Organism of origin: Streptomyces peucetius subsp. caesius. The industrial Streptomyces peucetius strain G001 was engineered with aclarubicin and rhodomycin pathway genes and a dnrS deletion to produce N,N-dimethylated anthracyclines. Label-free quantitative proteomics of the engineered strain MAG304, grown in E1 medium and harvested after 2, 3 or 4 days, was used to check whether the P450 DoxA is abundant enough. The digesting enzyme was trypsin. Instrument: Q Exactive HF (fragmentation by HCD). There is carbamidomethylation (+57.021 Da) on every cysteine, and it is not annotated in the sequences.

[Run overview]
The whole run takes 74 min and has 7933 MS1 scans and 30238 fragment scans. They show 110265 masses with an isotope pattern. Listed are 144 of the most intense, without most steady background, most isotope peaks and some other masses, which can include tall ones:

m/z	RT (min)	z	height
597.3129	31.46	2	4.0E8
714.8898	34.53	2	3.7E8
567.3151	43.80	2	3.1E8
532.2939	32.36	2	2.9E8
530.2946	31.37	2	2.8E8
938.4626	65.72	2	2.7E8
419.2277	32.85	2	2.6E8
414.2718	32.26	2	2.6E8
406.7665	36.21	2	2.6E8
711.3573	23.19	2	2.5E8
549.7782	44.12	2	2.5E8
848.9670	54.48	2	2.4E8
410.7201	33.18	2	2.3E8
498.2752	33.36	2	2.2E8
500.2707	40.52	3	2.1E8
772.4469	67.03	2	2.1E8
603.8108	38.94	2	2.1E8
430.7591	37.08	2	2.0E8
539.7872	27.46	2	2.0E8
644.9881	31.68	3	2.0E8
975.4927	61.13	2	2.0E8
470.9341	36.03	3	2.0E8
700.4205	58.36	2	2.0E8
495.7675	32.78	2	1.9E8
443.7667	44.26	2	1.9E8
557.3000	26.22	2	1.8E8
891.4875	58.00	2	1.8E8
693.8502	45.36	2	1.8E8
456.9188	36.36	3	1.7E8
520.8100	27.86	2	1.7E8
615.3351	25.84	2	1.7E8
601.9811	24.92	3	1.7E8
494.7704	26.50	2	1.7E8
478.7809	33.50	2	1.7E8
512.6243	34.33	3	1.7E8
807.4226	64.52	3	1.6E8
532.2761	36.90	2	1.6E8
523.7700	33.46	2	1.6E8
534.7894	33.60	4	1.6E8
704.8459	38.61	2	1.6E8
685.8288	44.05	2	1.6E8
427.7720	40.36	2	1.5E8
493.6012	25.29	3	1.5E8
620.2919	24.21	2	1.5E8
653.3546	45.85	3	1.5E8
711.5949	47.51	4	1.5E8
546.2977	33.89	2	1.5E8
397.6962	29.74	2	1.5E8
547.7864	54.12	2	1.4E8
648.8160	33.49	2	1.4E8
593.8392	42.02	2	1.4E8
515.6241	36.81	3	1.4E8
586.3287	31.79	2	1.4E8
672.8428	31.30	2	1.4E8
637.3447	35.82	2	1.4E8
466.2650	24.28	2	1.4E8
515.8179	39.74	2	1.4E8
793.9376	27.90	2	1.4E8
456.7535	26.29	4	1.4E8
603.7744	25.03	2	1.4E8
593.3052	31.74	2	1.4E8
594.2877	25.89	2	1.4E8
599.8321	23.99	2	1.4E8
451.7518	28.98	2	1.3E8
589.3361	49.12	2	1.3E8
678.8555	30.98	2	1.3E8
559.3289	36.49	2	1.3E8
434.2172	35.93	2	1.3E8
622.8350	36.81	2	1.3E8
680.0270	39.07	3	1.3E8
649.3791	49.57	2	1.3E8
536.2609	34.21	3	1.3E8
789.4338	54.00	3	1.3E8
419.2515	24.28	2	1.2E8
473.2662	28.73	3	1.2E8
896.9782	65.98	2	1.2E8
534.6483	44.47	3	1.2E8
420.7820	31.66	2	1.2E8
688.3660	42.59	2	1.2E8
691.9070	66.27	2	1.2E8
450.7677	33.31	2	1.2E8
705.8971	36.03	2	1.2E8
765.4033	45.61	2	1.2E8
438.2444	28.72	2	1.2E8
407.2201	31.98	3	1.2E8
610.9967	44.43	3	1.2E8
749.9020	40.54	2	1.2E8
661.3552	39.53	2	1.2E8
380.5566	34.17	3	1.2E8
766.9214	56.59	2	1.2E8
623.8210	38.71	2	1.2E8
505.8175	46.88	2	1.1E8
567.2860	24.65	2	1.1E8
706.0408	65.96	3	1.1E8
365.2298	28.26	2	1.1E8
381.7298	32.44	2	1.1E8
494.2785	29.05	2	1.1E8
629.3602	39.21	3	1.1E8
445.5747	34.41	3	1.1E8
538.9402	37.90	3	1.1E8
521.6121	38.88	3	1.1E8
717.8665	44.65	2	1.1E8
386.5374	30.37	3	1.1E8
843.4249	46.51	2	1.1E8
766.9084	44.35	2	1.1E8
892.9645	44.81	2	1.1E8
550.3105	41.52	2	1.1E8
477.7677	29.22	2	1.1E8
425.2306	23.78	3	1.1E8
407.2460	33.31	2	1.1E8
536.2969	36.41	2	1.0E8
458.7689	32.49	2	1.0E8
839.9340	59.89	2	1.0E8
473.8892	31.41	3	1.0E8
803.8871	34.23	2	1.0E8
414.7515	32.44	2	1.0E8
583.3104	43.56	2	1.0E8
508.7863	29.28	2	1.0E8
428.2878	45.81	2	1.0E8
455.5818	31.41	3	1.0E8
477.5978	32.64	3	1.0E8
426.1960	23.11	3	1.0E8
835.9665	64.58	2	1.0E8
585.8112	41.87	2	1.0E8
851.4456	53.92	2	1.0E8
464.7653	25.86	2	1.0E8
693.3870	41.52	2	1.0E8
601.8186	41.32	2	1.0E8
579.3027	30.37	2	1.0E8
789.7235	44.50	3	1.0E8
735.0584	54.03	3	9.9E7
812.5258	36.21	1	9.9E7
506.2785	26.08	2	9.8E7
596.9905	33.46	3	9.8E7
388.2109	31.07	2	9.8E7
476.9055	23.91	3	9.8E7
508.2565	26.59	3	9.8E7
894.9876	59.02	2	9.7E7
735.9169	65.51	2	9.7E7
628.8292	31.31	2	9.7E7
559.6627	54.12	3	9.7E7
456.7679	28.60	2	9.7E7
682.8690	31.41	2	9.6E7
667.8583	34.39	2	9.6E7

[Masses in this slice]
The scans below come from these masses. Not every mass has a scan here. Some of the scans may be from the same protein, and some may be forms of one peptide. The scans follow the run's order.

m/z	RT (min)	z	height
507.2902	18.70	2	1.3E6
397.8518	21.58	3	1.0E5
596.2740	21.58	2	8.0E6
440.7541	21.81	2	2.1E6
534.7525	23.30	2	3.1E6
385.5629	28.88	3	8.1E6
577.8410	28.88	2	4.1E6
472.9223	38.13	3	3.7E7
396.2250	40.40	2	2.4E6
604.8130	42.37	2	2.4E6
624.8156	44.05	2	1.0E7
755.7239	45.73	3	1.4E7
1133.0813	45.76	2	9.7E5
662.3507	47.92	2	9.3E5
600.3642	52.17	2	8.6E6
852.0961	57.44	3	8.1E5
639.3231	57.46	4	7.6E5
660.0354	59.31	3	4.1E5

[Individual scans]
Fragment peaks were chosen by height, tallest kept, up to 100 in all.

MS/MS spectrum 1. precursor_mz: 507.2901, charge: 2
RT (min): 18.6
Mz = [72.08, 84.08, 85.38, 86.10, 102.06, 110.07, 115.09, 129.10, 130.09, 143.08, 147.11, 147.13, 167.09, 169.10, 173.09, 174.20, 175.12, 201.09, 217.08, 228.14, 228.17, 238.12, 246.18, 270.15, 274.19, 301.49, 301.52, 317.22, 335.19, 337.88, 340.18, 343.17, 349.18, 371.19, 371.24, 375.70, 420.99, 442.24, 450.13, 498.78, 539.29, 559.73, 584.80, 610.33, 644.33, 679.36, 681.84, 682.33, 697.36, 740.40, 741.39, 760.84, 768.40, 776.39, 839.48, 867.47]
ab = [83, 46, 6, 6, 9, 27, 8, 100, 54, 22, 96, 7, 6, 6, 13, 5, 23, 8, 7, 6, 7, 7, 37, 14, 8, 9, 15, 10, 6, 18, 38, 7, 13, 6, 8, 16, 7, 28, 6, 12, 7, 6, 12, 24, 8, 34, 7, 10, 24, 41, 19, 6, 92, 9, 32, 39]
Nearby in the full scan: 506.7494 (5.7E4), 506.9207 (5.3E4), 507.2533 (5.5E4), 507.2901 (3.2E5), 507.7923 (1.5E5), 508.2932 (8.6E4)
Annotation: 147.11 (y1) | 246.18 (y2) | 317.22 (y3) | 343.17 (b3) | 442.24 (b4) | 539.29 (b5) | 270.15 (b5²⁺) | 610.33 (b6) | 697.36 (b7) | 349.18 (b7²⁺) | 768.40 (b8) | 867.47 (b9) | 129.10 (y1-H2O) | 130.09 (y1-NH3) | 228.17 (y2-H2O) | 679.36 (b7-H2O) | 340.18 (b7-H2O²⁺) | 375.70 (b8-H2O²⁺) | 740.40 (a8) | 839.48 (a9) | 498.78 (p-NH3²⁺) | 169.10 (internal PA) | 72.08 (immonium V) | 84.08 (immonium K-NH3) | 102.06 (immonium E)
Suggested sequence: RGEVPASAVK
Reliability: near certain
Other contenders: nothing close
From: Pyruvate dehydrogenase E1 component (aceE, A0ABY6I4F2)

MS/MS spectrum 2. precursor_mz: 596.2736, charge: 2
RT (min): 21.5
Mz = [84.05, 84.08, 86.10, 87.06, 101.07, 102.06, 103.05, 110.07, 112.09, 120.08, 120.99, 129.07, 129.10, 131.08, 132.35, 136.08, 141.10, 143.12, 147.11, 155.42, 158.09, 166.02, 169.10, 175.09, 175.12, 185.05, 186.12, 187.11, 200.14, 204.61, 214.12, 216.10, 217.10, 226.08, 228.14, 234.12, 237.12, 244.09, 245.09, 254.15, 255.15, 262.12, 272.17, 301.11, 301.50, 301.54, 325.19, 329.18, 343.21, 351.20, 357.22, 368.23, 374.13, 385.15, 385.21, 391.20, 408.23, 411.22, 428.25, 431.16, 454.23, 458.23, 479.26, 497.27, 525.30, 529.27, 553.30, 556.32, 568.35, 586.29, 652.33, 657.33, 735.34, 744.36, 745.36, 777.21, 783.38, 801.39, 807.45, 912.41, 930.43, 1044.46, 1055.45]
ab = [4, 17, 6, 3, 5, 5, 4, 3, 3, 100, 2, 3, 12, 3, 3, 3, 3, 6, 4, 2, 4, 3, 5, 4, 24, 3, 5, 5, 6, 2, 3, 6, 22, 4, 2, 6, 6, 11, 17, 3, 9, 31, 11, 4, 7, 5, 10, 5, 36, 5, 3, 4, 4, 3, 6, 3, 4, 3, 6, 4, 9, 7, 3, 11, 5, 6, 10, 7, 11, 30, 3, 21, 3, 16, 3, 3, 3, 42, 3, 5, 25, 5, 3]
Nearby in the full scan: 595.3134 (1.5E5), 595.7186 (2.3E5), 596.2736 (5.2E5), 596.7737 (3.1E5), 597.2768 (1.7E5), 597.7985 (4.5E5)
Annotation: 175.12 (y1) | 272.17 (y2) | 343.21 (y3) | 458.23 (y4) | 529.27 (y5) | 586.29 (y6) | 657.33 (y7) | 744.36 (y8) | 801.39 (y9) | 930.43 (y10) | 1044.46 (y11) | 262.12 (b2) | 158.09 (y1-NH3) | 255.15 (y2-NH3) | 783.38 (y9-H2O) | 245.09 (b2-NH3) | 374.13 (b3-NH3) | 431.16 (b4-NH3) | 234.12 (a2) | 101.07 (internal AG-CO) | 129.07 (internal AG) | 141.10 (internal AP-CO) | 169.10 (internal AP) | 216.10 (internal GSA) | 226.08 (internal NE-H2O) | 244.09 (internal NE) | 301.11 (internal NEG) | 84.05 (immonium E-H2O) | 87.06 (immonium N) | 102.06 (immonium E) | 112.09 (immonium R-NH3) | 120.08 (immonium F)
Suggested sequence: FNEGSAGADAPR
Reliability: near certain
Other contenders: nothing close
From: Pyruvate dehydrogenase E1 component (aceE, A0ABY6I4F2)

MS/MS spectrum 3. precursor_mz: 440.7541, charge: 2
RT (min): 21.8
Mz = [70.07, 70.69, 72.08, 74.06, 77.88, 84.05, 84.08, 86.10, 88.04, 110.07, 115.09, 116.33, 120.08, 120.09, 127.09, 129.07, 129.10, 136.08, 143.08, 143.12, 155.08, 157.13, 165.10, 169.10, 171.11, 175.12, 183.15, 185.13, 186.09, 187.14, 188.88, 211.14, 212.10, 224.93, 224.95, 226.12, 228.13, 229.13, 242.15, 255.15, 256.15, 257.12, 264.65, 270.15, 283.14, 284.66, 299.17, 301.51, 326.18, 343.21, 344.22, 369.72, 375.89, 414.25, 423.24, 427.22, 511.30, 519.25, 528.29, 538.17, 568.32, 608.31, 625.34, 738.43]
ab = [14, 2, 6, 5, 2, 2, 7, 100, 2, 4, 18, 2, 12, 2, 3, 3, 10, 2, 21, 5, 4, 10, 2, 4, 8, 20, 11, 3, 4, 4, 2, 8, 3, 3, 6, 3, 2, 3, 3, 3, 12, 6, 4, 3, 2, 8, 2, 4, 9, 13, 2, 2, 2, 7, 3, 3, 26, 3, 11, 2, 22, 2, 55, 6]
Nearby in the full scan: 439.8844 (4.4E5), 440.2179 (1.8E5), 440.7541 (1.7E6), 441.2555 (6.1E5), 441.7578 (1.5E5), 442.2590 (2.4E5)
Annotation: 175.12 (y1) | 343.21 (y3) | 414.25 (y4) | 511.30 (y5) | 256.15 (y5²⁺) | 568.32 (y6) | 284.66 (y6²⁺) | 625.34 (y7) | 738.43 (y8) | 369.72 (y8²⁺) | 143.08 (b2) | 229.13 (y2-NH3) | 326.18 (y3-NH3) | 608.31 (y7-NH3) | 115.09 (a2) | 127.09 (internal GP-CO) | 143.12 (internal LG-CO) | 155.08 (internal GP) | 157.13 (internal AL-CO) | 169.10 (internal PA) | 171.11 (internal LG) | 185.13 (internal AL) | 212.10 (internal GGP) | 226.12 (internal GPA) | 228.13 (internal LGG) | 242.15 (internal ALG) | 283.14 (internal GGPA) | 299.17 (internal ALGG) | 70.07 (immonium P) | 86.10 (immonium L/I)
Suggested sequence: AALGGPAPAR
Reliability: near certain
Other contenders: nothing close
From: Pyruvate dehydrogenase E1 component (aceE, A0ABY6I4F2)

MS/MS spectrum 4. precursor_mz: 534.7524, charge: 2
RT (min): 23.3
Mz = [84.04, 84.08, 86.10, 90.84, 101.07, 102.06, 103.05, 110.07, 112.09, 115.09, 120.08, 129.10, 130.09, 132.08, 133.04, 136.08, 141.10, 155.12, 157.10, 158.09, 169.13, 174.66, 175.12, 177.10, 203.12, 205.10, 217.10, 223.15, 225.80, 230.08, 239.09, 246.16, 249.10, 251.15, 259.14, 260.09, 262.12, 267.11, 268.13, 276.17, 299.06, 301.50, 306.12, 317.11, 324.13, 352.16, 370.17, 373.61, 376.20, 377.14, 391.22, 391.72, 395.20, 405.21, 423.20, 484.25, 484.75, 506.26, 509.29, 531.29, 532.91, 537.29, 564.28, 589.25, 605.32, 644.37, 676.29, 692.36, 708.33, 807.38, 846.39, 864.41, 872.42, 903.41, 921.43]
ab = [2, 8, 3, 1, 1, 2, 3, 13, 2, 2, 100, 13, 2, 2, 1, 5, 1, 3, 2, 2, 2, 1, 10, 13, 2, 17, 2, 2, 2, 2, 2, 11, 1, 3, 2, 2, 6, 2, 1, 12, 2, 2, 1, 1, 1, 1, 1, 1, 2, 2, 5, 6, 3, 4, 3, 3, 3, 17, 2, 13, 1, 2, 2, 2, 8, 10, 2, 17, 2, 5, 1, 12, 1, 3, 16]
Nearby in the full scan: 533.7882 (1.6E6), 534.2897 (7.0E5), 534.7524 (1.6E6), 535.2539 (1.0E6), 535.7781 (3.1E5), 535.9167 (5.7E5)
Annotation: 175.12 (y1) | 276.17 (y2) | 405.21 (y3) | 506.26 (y4) | 605.32 (y5) | 692.36 (y6) | 807.38 (y7) | 864.41 (y8) | 921.43 (y9) | 205.10 (b2) | 262.12 (b3) | 377.14 (b4) | 158.09 (y1-NH3) | 259.14 (y2-NH3) | 846.39 (y8-H2O) | 903.41 (y9-H2O) | 177.10 (a2) | 230.08 (internal GGD) | 260.09 (internal GDS) | 317.11 (internal GGDS) | 84.04 (immonium E-H2O) | 102.06 (immonium E) | 112.09 (immonium R-NH3) | 120.08 (immonium F)
Suggested sequence: FGGDSVTETR
Reliability: near certain
Other contenders: nothing close
From: Chorismate synthase (aroC, A0ABY6I2N3)

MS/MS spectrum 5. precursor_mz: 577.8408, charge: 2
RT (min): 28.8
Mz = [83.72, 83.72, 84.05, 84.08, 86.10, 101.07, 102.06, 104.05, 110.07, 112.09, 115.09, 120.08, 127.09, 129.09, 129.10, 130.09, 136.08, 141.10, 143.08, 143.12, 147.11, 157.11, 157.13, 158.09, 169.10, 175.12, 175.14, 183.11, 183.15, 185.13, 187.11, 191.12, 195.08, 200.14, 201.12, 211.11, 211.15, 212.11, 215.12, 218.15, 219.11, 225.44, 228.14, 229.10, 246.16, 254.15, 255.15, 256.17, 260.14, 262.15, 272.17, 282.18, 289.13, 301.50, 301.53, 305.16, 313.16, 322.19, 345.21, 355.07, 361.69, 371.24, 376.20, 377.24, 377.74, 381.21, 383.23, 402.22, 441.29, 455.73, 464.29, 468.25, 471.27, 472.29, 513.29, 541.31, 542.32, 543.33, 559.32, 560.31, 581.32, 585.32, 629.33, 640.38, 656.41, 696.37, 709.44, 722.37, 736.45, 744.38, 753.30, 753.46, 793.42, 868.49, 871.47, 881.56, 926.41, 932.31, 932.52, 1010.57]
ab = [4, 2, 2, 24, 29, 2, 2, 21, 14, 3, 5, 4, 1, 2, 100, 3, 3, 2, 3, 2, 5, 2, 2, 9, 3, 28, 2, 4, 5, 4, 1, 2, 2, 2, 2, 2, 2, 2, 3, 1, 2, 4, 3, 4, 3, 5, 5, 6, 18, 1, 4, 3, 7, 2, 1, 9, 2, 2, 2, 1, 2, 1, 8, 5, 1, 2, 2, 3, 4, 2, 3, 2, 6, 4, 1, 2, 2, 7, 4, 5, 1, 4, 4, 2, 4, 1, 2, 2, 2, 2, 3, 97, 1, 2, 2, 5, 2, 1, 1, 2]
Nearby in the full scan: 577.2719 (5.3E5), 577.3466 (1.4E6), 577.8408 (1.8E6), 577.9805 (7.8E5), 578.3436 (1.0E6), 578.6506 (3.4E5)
Annotation: 175.12 (y1) | 272.17 (y2) | 371.24 (y3) | 472.29 (y4) | 543.33 (y5) | 656.41 (y6) | 753.46 (y7) | 377.24 (y7²⁺) | 881.56 (y8) | 441.29 (y8²⁺) | 542.32 (y10²⁺) | 143.08 (b2) | 402.22 (b4) | 157.11 (y1-H2O) | 158.09 (y1-NH3) | 255.15 (y2-NH3) | 736.45 (y7-NH3) | 115.09 (a2) | 282.18 (internal PIA) | 383.23 (internal PIAT) | 84.08 (immonium K-NH3) | 86.10 (immonium L/I) | 104.05 (immonium M) | 112.09 (immonium R-NH3)
Suggested sequence: AAMKPIATVPR
Reliability: near certain
Other contenders: nothing close
From: Chorismate synthase (aroC, A0ABY6I2N3)

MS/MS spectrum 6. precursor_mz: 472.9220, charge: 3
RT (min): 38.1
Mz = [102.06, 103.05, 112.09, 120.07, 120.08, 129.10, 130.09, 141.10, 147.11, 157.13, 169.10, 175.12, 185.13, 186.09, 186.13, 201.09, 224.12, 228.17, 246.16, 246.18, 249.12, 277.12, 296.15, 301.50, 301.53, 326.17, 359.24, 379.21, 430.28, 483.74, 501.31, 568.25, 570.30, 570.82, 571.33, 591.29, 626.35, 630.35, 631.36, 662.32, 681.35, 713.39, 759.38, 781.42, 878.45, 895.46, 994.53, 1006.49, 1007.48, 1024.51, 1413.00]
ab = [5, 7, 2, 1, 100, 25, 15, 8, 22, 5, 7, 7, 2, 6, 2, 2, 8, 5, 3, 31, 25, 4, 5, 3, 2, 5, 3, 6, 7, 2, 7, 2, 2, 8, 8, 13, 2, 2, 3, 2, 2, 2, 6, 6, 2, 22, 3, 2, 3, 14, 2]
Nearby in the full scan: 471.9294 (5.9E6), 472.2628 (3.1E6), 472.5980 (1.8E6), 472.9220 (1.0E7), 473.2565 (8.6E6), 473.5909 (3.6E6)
Annotation: -
Suggested sequence: none found

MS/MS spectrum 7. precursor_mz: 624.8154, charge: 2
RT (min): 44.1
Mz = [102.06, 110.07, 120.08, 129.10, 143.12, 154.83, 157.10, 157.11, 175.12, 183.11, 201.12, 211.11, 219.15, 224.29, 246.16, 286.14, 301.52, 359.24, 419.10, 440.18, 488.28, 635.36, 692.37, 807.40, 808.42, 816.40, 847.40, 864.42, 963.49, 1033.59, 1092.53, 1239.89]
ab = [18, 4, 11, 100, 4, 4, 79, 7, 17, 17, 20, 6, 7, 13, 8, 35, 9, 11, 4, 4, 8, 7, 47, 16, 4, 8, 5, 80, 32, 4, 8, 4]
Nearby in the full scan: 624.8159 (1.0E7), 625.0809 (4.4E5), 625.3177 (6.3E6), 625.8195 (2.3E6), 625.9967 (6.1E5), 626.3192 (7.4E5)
Annotation: 175.12 (y1) | 246.16 (y2) | 359.24 (y3) | 488.28 (y4) | 635.36 (y5) | 692.37 (y6) | 807.40 (y7) | 864.42 (y8) | 963.49 (y9) | 1092.53 (y10) | 157.10 (b2) | 286.14 (b3) | 847.40 (y8-NH3) | 129.10 (a2) | 102.06 (immonium E) | 120.08 (immonium F)
Suggested sequence: GVEVGDGFELAR
Reliability: near certain
Other contenders: nothing close
From: Chorismate synthase (aroC, A0ABY6I2N3)

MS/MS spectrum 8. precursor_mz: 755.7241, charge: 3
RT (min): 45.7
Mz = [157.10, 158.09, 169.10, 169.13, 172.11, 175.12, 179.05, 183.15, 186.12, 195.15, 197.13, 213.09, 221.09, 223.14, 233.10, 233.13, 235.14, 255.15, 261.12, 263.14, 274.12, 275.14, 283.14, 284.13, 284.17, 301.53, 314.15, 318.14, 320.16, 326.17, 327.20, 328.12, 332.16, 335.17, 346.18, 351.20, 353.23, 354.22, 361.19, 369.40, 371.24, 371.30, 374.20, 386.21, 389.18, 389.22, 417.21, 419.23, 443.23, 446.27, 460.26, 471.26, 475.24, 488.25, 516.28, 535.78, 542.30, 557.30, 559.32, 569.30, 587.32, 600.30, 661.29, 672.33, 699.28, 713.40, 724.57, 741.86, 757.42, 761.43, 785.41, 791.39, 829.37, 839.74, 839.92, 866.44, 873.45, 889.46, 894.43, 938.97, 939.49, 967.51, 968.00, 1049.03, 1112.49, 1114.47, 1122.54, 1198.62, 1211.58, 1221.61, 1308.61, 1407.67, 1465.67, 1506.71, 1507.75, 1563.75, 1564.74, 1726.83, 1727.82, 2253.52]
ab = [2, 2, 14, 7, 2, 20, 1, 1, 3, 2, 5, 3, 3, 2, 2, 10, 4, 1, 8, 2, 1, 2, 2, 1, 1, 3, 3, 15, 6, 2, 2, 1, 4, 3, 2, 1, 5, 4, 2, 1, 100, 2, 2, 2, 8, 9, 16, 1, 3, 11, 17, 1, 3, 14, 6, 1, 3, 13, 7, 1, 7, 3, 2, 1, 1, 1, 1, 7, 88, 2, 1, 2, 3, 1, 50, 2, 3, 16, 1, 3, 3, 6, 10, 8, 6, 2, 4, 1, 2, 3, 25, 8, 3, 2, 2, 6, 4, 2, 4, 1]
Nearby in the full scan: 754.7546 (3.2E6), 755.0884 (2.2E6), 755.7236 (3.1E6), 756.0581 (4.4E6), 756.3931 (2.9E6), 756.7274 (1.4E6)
Annotation: 175.12 (y1) | 371.24 (y3) | 186.12 (y3²⁺) | 557.30 (y5) | 672.33 (y6) | 785.41 (y7) | 471.26 (y8²⁺) | 535.78 (y9²⁺) | 600.30 (y10²⁺) | 741.86 (y13²⁺) | 791.39 (y14²⁺) | 839.92 (y15²⁺) | 889.46 (y16²⁺) | 967.51 (y18²⁺) | 1049.03 (y19²⁺) | 169.10 (b2) | 332.16 (b3) | 389.18 (b4) | 488.25 (b5) | 587.32 (b6) | 158.09 (y1-NH3) | 353.23 (y3-H2O) | 354.22 (y3-NH3) | 1563.75 (y14-H2O) | 1564.74 (y14-NH3) | 314.15 (b3-H2O) | 569.30 (b6-H2O) | 361.19 (a4) | 460.26 (a5) | 559.32 (a6) | 157.10 (internal GV) | 169.13 (internal VP-CO) | 197.13 (internal VP) | 213.09 (internal DP) | 221.09 (internal YG) | 233.13 (internal PY-CO) | 261.12 (internal PY) | 284.13 (internal PAD) | 318.14 (internal PYG) | 320.16 (internal YGV) | 417.21 (internal PYGV) | 419.23 (internal YGVV) | 516.28 (internal PYGVV) | 968.00 (y18²⁺ 13C)
Suggested sequence: APYGVVPVPADEERLDADPVR
Reliability: near certain
Other contenders: nothing close
From: Chorismate synthase (aroC, A0ABY6I2N3)

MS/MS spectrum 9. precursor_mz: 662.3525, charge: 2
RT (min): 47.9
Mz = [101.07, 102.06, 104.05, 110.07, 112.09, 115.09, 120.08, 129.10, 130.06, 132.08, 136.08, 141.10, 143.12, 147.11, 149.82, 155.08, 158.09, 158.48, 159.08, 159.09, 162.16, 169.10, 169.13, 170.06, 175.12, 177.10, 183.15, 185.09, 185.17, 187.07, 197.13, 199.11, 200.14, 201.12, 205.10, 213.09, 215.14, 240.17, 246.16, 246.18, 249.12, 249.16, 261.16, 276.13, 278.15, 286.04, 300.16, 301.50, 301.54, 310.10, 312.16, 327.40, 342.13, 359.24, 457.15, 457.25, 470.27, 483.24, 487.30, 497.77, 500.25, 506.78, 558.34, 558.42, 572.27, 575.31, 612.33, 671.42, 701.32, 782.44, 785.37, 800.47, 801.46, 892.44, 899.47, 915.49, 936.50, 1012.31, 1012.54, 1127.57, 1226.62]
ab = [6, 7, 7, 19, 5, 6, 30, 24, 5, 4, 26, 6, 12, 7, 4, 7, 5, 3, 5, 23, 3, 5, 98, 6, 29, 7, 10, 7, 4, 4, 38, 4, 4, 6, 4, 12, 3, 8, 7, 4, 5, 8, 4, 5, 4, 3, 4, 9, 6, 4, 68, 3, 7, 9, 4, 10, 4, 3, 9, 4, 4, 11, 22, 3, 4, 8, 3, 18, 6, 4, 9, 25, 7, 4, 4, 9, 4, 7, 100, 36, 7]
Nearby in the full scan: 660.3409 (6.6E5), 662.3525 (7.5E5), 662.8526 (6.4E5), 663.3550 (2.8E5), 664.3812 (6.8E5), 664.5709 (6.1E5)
Annotation: 175.12 (y1) | 246.16 (y2) | 359.24 (y3) | 487.30 (y4) | 558.34 (y5) | 671.42 (y6) | 800.47 (y7) | 915.49 (y8) | 1012.54 (y9) | 506.78 (y9²⁺) | 1127.57 (y10) | 197.13 (b2) | 312.16 (b3) | 158.09 (y1-NH3) | 470.27 (y4-NH3) | 497.77 (y9-H2O²⁺) | 169.13 (a2) | 185.09 (internal DP-CO) | 213.09 (internal DP) | 342.13 (internal PDE) | 457.15 (internal DPDE) | 101.07 (immonium Q) | 102.06 (immonium E) | 112.09 (immonium R-NH3)
Suggested sequence: PVDPDELAQLAR
Reliability: near certain
Other contenders: nothing close
From: Chorismate synthase (aroC, A0ABY6I2N3)

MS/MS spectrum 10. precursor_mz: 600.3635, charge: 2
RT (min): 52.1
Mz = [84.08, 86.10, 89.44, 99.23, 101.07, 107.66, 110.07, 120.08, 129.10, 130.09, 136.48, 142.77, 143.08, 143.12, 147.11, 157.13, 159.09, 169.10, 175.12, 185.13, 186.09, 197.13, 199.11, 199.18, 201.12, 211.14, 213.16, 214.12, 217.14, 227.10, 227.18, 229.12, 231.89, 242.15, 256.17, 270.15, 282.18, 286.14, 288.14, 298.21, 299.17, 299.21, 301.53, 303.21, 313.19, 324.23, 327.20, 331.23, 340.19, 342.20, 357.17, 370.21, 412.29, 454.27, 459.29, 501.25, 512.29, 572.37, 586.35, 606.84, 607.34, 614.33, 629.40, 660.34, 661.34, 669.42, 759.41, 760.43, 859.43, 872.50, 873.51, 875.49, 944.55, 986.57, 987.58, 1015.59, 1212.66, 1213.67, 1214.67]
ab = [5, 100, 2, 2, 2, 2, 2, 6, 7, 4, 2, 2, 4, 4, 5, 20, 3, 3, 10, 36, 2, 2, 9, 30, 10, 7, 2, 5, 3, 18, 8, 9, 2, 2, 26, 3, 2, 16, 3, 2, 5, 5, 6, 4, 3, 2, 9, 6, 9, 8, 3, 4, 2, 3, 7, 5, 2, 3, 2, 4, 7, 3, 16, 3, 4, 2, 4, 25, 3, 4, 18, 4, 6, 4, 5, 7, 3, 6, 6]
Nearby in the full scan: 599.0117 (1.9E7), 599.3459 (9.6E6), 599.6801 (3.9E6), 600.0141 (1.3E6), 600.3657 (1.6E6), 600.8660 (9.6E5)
Annotation: 147.11 (y1) | 331.23 (y3) | 459.29 (y4) | 572.37 (y5) | 629.40 (y6) | 760.43 (y7) | 873.51 (y8) | 944.55 (y9) | 1015.59 (y10) | 185.13 (b2) | 256.17 (b3) | 327.20 (b4) | 129.10 (y1-H2O) | 130.09 (y1-NH3) | 157.13 (a2) | 299.21 (a4) | 143.08 (internal AA) | 214.12 (internal AAA) | 242.15 (internal IQ) | 299.17 (internal GIQ) | 313.19 (internal IQA) | 370.21 (internal GIQA) | 84.08 (immonium K-NH3) | 86.10 (immonium L/I) | 101.07 (immonium Q)
Suggested sequence: LAAALMGIQAIK
Reliability: near certain
Other contenders: nothing close
From: Chorismate synthase (aroC, A0ABY6I2N3)

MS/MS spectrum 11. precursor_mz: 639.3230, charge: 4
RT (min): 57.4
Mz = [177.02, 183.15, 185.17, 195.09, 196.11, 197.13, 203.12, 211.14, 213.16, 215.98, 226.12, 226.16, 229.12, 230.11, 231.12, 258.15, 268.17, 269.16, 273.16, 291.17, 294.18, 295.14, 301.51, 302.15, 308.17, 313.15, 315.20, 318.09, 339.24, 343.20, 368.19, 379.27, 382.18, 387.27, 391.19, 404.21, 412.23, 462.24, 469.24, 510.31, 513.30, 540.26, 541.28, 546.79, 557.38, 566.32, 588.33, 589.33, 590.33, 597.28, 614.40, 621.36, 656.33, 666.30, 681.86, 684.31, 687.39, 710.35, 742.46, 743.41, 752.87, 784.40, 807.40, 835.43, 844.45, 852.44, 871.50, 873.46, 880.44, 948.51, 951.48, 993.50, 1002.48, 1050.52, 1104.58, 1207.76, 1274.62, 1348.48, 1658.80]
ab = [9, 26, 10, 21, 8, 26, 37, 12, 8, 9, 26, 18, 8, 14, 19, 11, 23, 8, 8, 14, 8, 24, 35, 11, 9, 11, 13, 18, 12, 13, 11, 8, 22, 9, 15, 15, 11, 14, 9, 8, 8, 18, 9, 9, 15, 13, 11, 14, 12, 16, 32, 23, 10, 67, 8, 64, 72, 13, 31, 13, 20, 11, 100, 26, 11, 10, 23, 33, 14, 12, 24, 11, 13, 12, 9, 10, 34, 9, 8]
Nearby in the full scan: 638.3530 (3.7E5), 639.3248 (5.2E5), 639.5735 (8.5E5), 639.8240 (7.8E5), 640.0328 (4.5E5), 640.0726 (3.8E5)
Annotation: 462.24 (y3) | 590.33 (y4) | 687.39 (y5) | 873.46 (y6) | 1274.62 (y10) | 752.87 (y12²⁺) | 195.09 (b2) | 308.17 (b3) | 540.26 (b5) | 597.28 (b6) | 684.31 (b7) | 391.19 (b8²⁺) | 880.44 (b9) | 951.48 (b10) | 258.15 (y2-H2O) | 196.11 (b4-H2O²⁺) | 666.30 (b7-H2O) | 382.18 (b8-H2O²⁺) | 852.44 (a9) | 268.17 (internal PVA) | 302.15 (internal AVM) | 412.23 (internal WPK) | 541.28 (internal EWPK)
Suggested sequence: HGLTMGSPVAVMVGNTEWPKWEK
Reliability: near certain
Other contenders: nothing close
From: Chorismate synthase (aroC, A0ABY6I2N3)
Looks chimeric with: TAGILAGLPQSVPGYSIDR (3+), giving 230.11 (b3) | 343.20 (b4) | 807.40 (y7) | 993.50 (y9)

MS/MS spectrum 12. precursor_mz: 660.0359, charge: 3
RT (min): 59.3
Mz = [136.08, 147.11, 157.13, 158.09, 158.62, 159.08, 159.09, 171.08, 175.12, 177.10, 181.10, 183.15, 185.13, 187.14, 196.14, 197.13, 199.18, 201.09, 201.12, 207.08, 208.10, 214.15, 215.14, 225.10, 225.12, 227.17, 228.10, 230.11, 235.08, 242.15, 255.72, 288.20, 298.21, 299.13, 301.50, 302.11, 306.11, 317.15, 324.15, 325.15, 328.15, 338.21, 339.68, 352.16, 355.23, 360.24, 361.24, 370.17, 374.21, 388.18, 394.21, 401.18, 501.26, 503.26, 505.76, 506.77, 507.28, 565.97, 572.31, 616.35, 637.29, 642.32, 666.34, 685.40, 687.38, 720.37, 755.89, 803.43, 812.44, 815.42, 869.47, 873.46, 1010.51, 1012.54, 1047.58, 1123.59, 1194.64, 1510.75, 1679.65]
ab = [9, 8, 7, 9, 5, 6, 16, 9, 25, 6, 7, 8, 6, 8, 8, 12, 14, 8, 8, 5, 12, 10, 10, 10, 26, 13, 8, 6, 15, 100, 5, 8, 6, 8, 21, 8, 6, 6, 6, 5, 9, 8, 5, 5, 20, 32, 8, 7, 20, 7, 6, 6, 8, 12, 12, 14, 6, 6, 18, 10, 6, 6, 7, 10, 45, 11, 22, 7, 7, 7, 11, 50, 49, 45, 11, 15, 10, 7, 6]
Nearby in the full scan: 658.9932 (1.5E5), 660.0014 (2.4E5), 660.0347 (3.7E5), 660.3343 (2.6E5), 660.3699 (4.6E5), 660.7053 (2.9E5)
Annotation: 175.12 (y1) | 374.21 (y3) | 503.26 (y4) | 616.35 (y5) | 687.38 (y6) | 873.46 (y7) | 1010.51 (y8) | 505.76 (y8²⁺) | 1123.59 (y9) | 1194.64 (y10) | 720.37 (y13²⁺) | 1510.75 (y14) | 755.89 (y14²⁺) | 812.44 (y15²⁺) | 242.15 (b2) | 355.23 (b3) | 158.09 (y1-NH3) | 803.43 (y15-H2O²⁺) | 225.12 (b2-NH3) | 338.21 (b3-NH3) | 214.15 (a2) | 157.13 (internal LA-CO) | 159.08 (internal AS) | 185.13 (internal LA) | 199.18 (internal LL-CO) | 201.09 (internal EA) | 227.17 (internal LL) | 230.11 (internal GTA) | 298.21 (internal LLA) | 317.15 (internal ASGT) | 324.15 (internal HW) | 159.09 (immonium W)
Suggested sequence: LQLLASGTAIHWALEAQR
Reliability: near certain
Other contenders: nothing close
From: Pyruvate dehydrogenase E1 component (aceE, A0ABY6I4F2)

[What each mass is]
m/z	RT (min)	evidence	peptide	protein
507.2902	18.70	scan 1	RGEVPASAVK	aceE
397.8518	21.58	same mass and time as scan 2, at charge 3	FNEGSAGADAPR	aceE
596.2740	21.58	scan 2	FNEGSAGADAPR	aceE
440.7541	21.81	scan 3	AALGGPAPAR	aceE
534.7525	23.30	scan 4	FGGDSVTETR	aroC
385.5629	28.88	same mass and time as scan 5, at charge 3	AAMKPIATVPR	aroC
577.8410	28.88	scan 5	AAMKPIATVPR	aroC
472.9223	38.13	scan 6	unassigned	-
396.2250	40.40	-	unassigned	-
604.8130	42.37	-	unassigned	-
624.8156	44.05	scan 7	GVEVGDGFELAR	aroC
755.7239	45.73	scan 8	APYGVVPVPADEERLDADPVR	aroC
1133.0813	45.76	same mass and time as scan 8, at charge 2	APYGVVPVPADEERLDADPVR	aroC
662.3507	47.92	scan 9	PVDPDELAQLAR	aroC
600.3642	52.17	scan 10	LAAALMGIQAIK	aroC
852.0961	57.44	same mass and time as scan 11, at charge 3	HGLTMGSPVAVMVGNTEWPKWEK	aroC
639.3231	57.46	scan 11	HGLTMGSPVAVMVGNTEWPKWEK	aroC
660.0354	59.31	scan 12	LQLLASGTAIHWALEAQR	aceE

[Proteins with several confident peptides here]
- Scans 1, 2, 3 and 12: 4 peptides of Pyruvate dehydrogenase E1 component (aceE, A0ABY6I4F2). These scans cover residues 468-477, 729-758 and 872-881 of its 889 residues.
- Scans 4, 5, 7, 8, 9, 10 and 11: 7 peptides of Chorismate synthase (aroC, A0ABY6I2N3). These scans cover residues 67-89, 95-106, 177-197, 250-273, 314-324 and 372-381 of its 394 residues.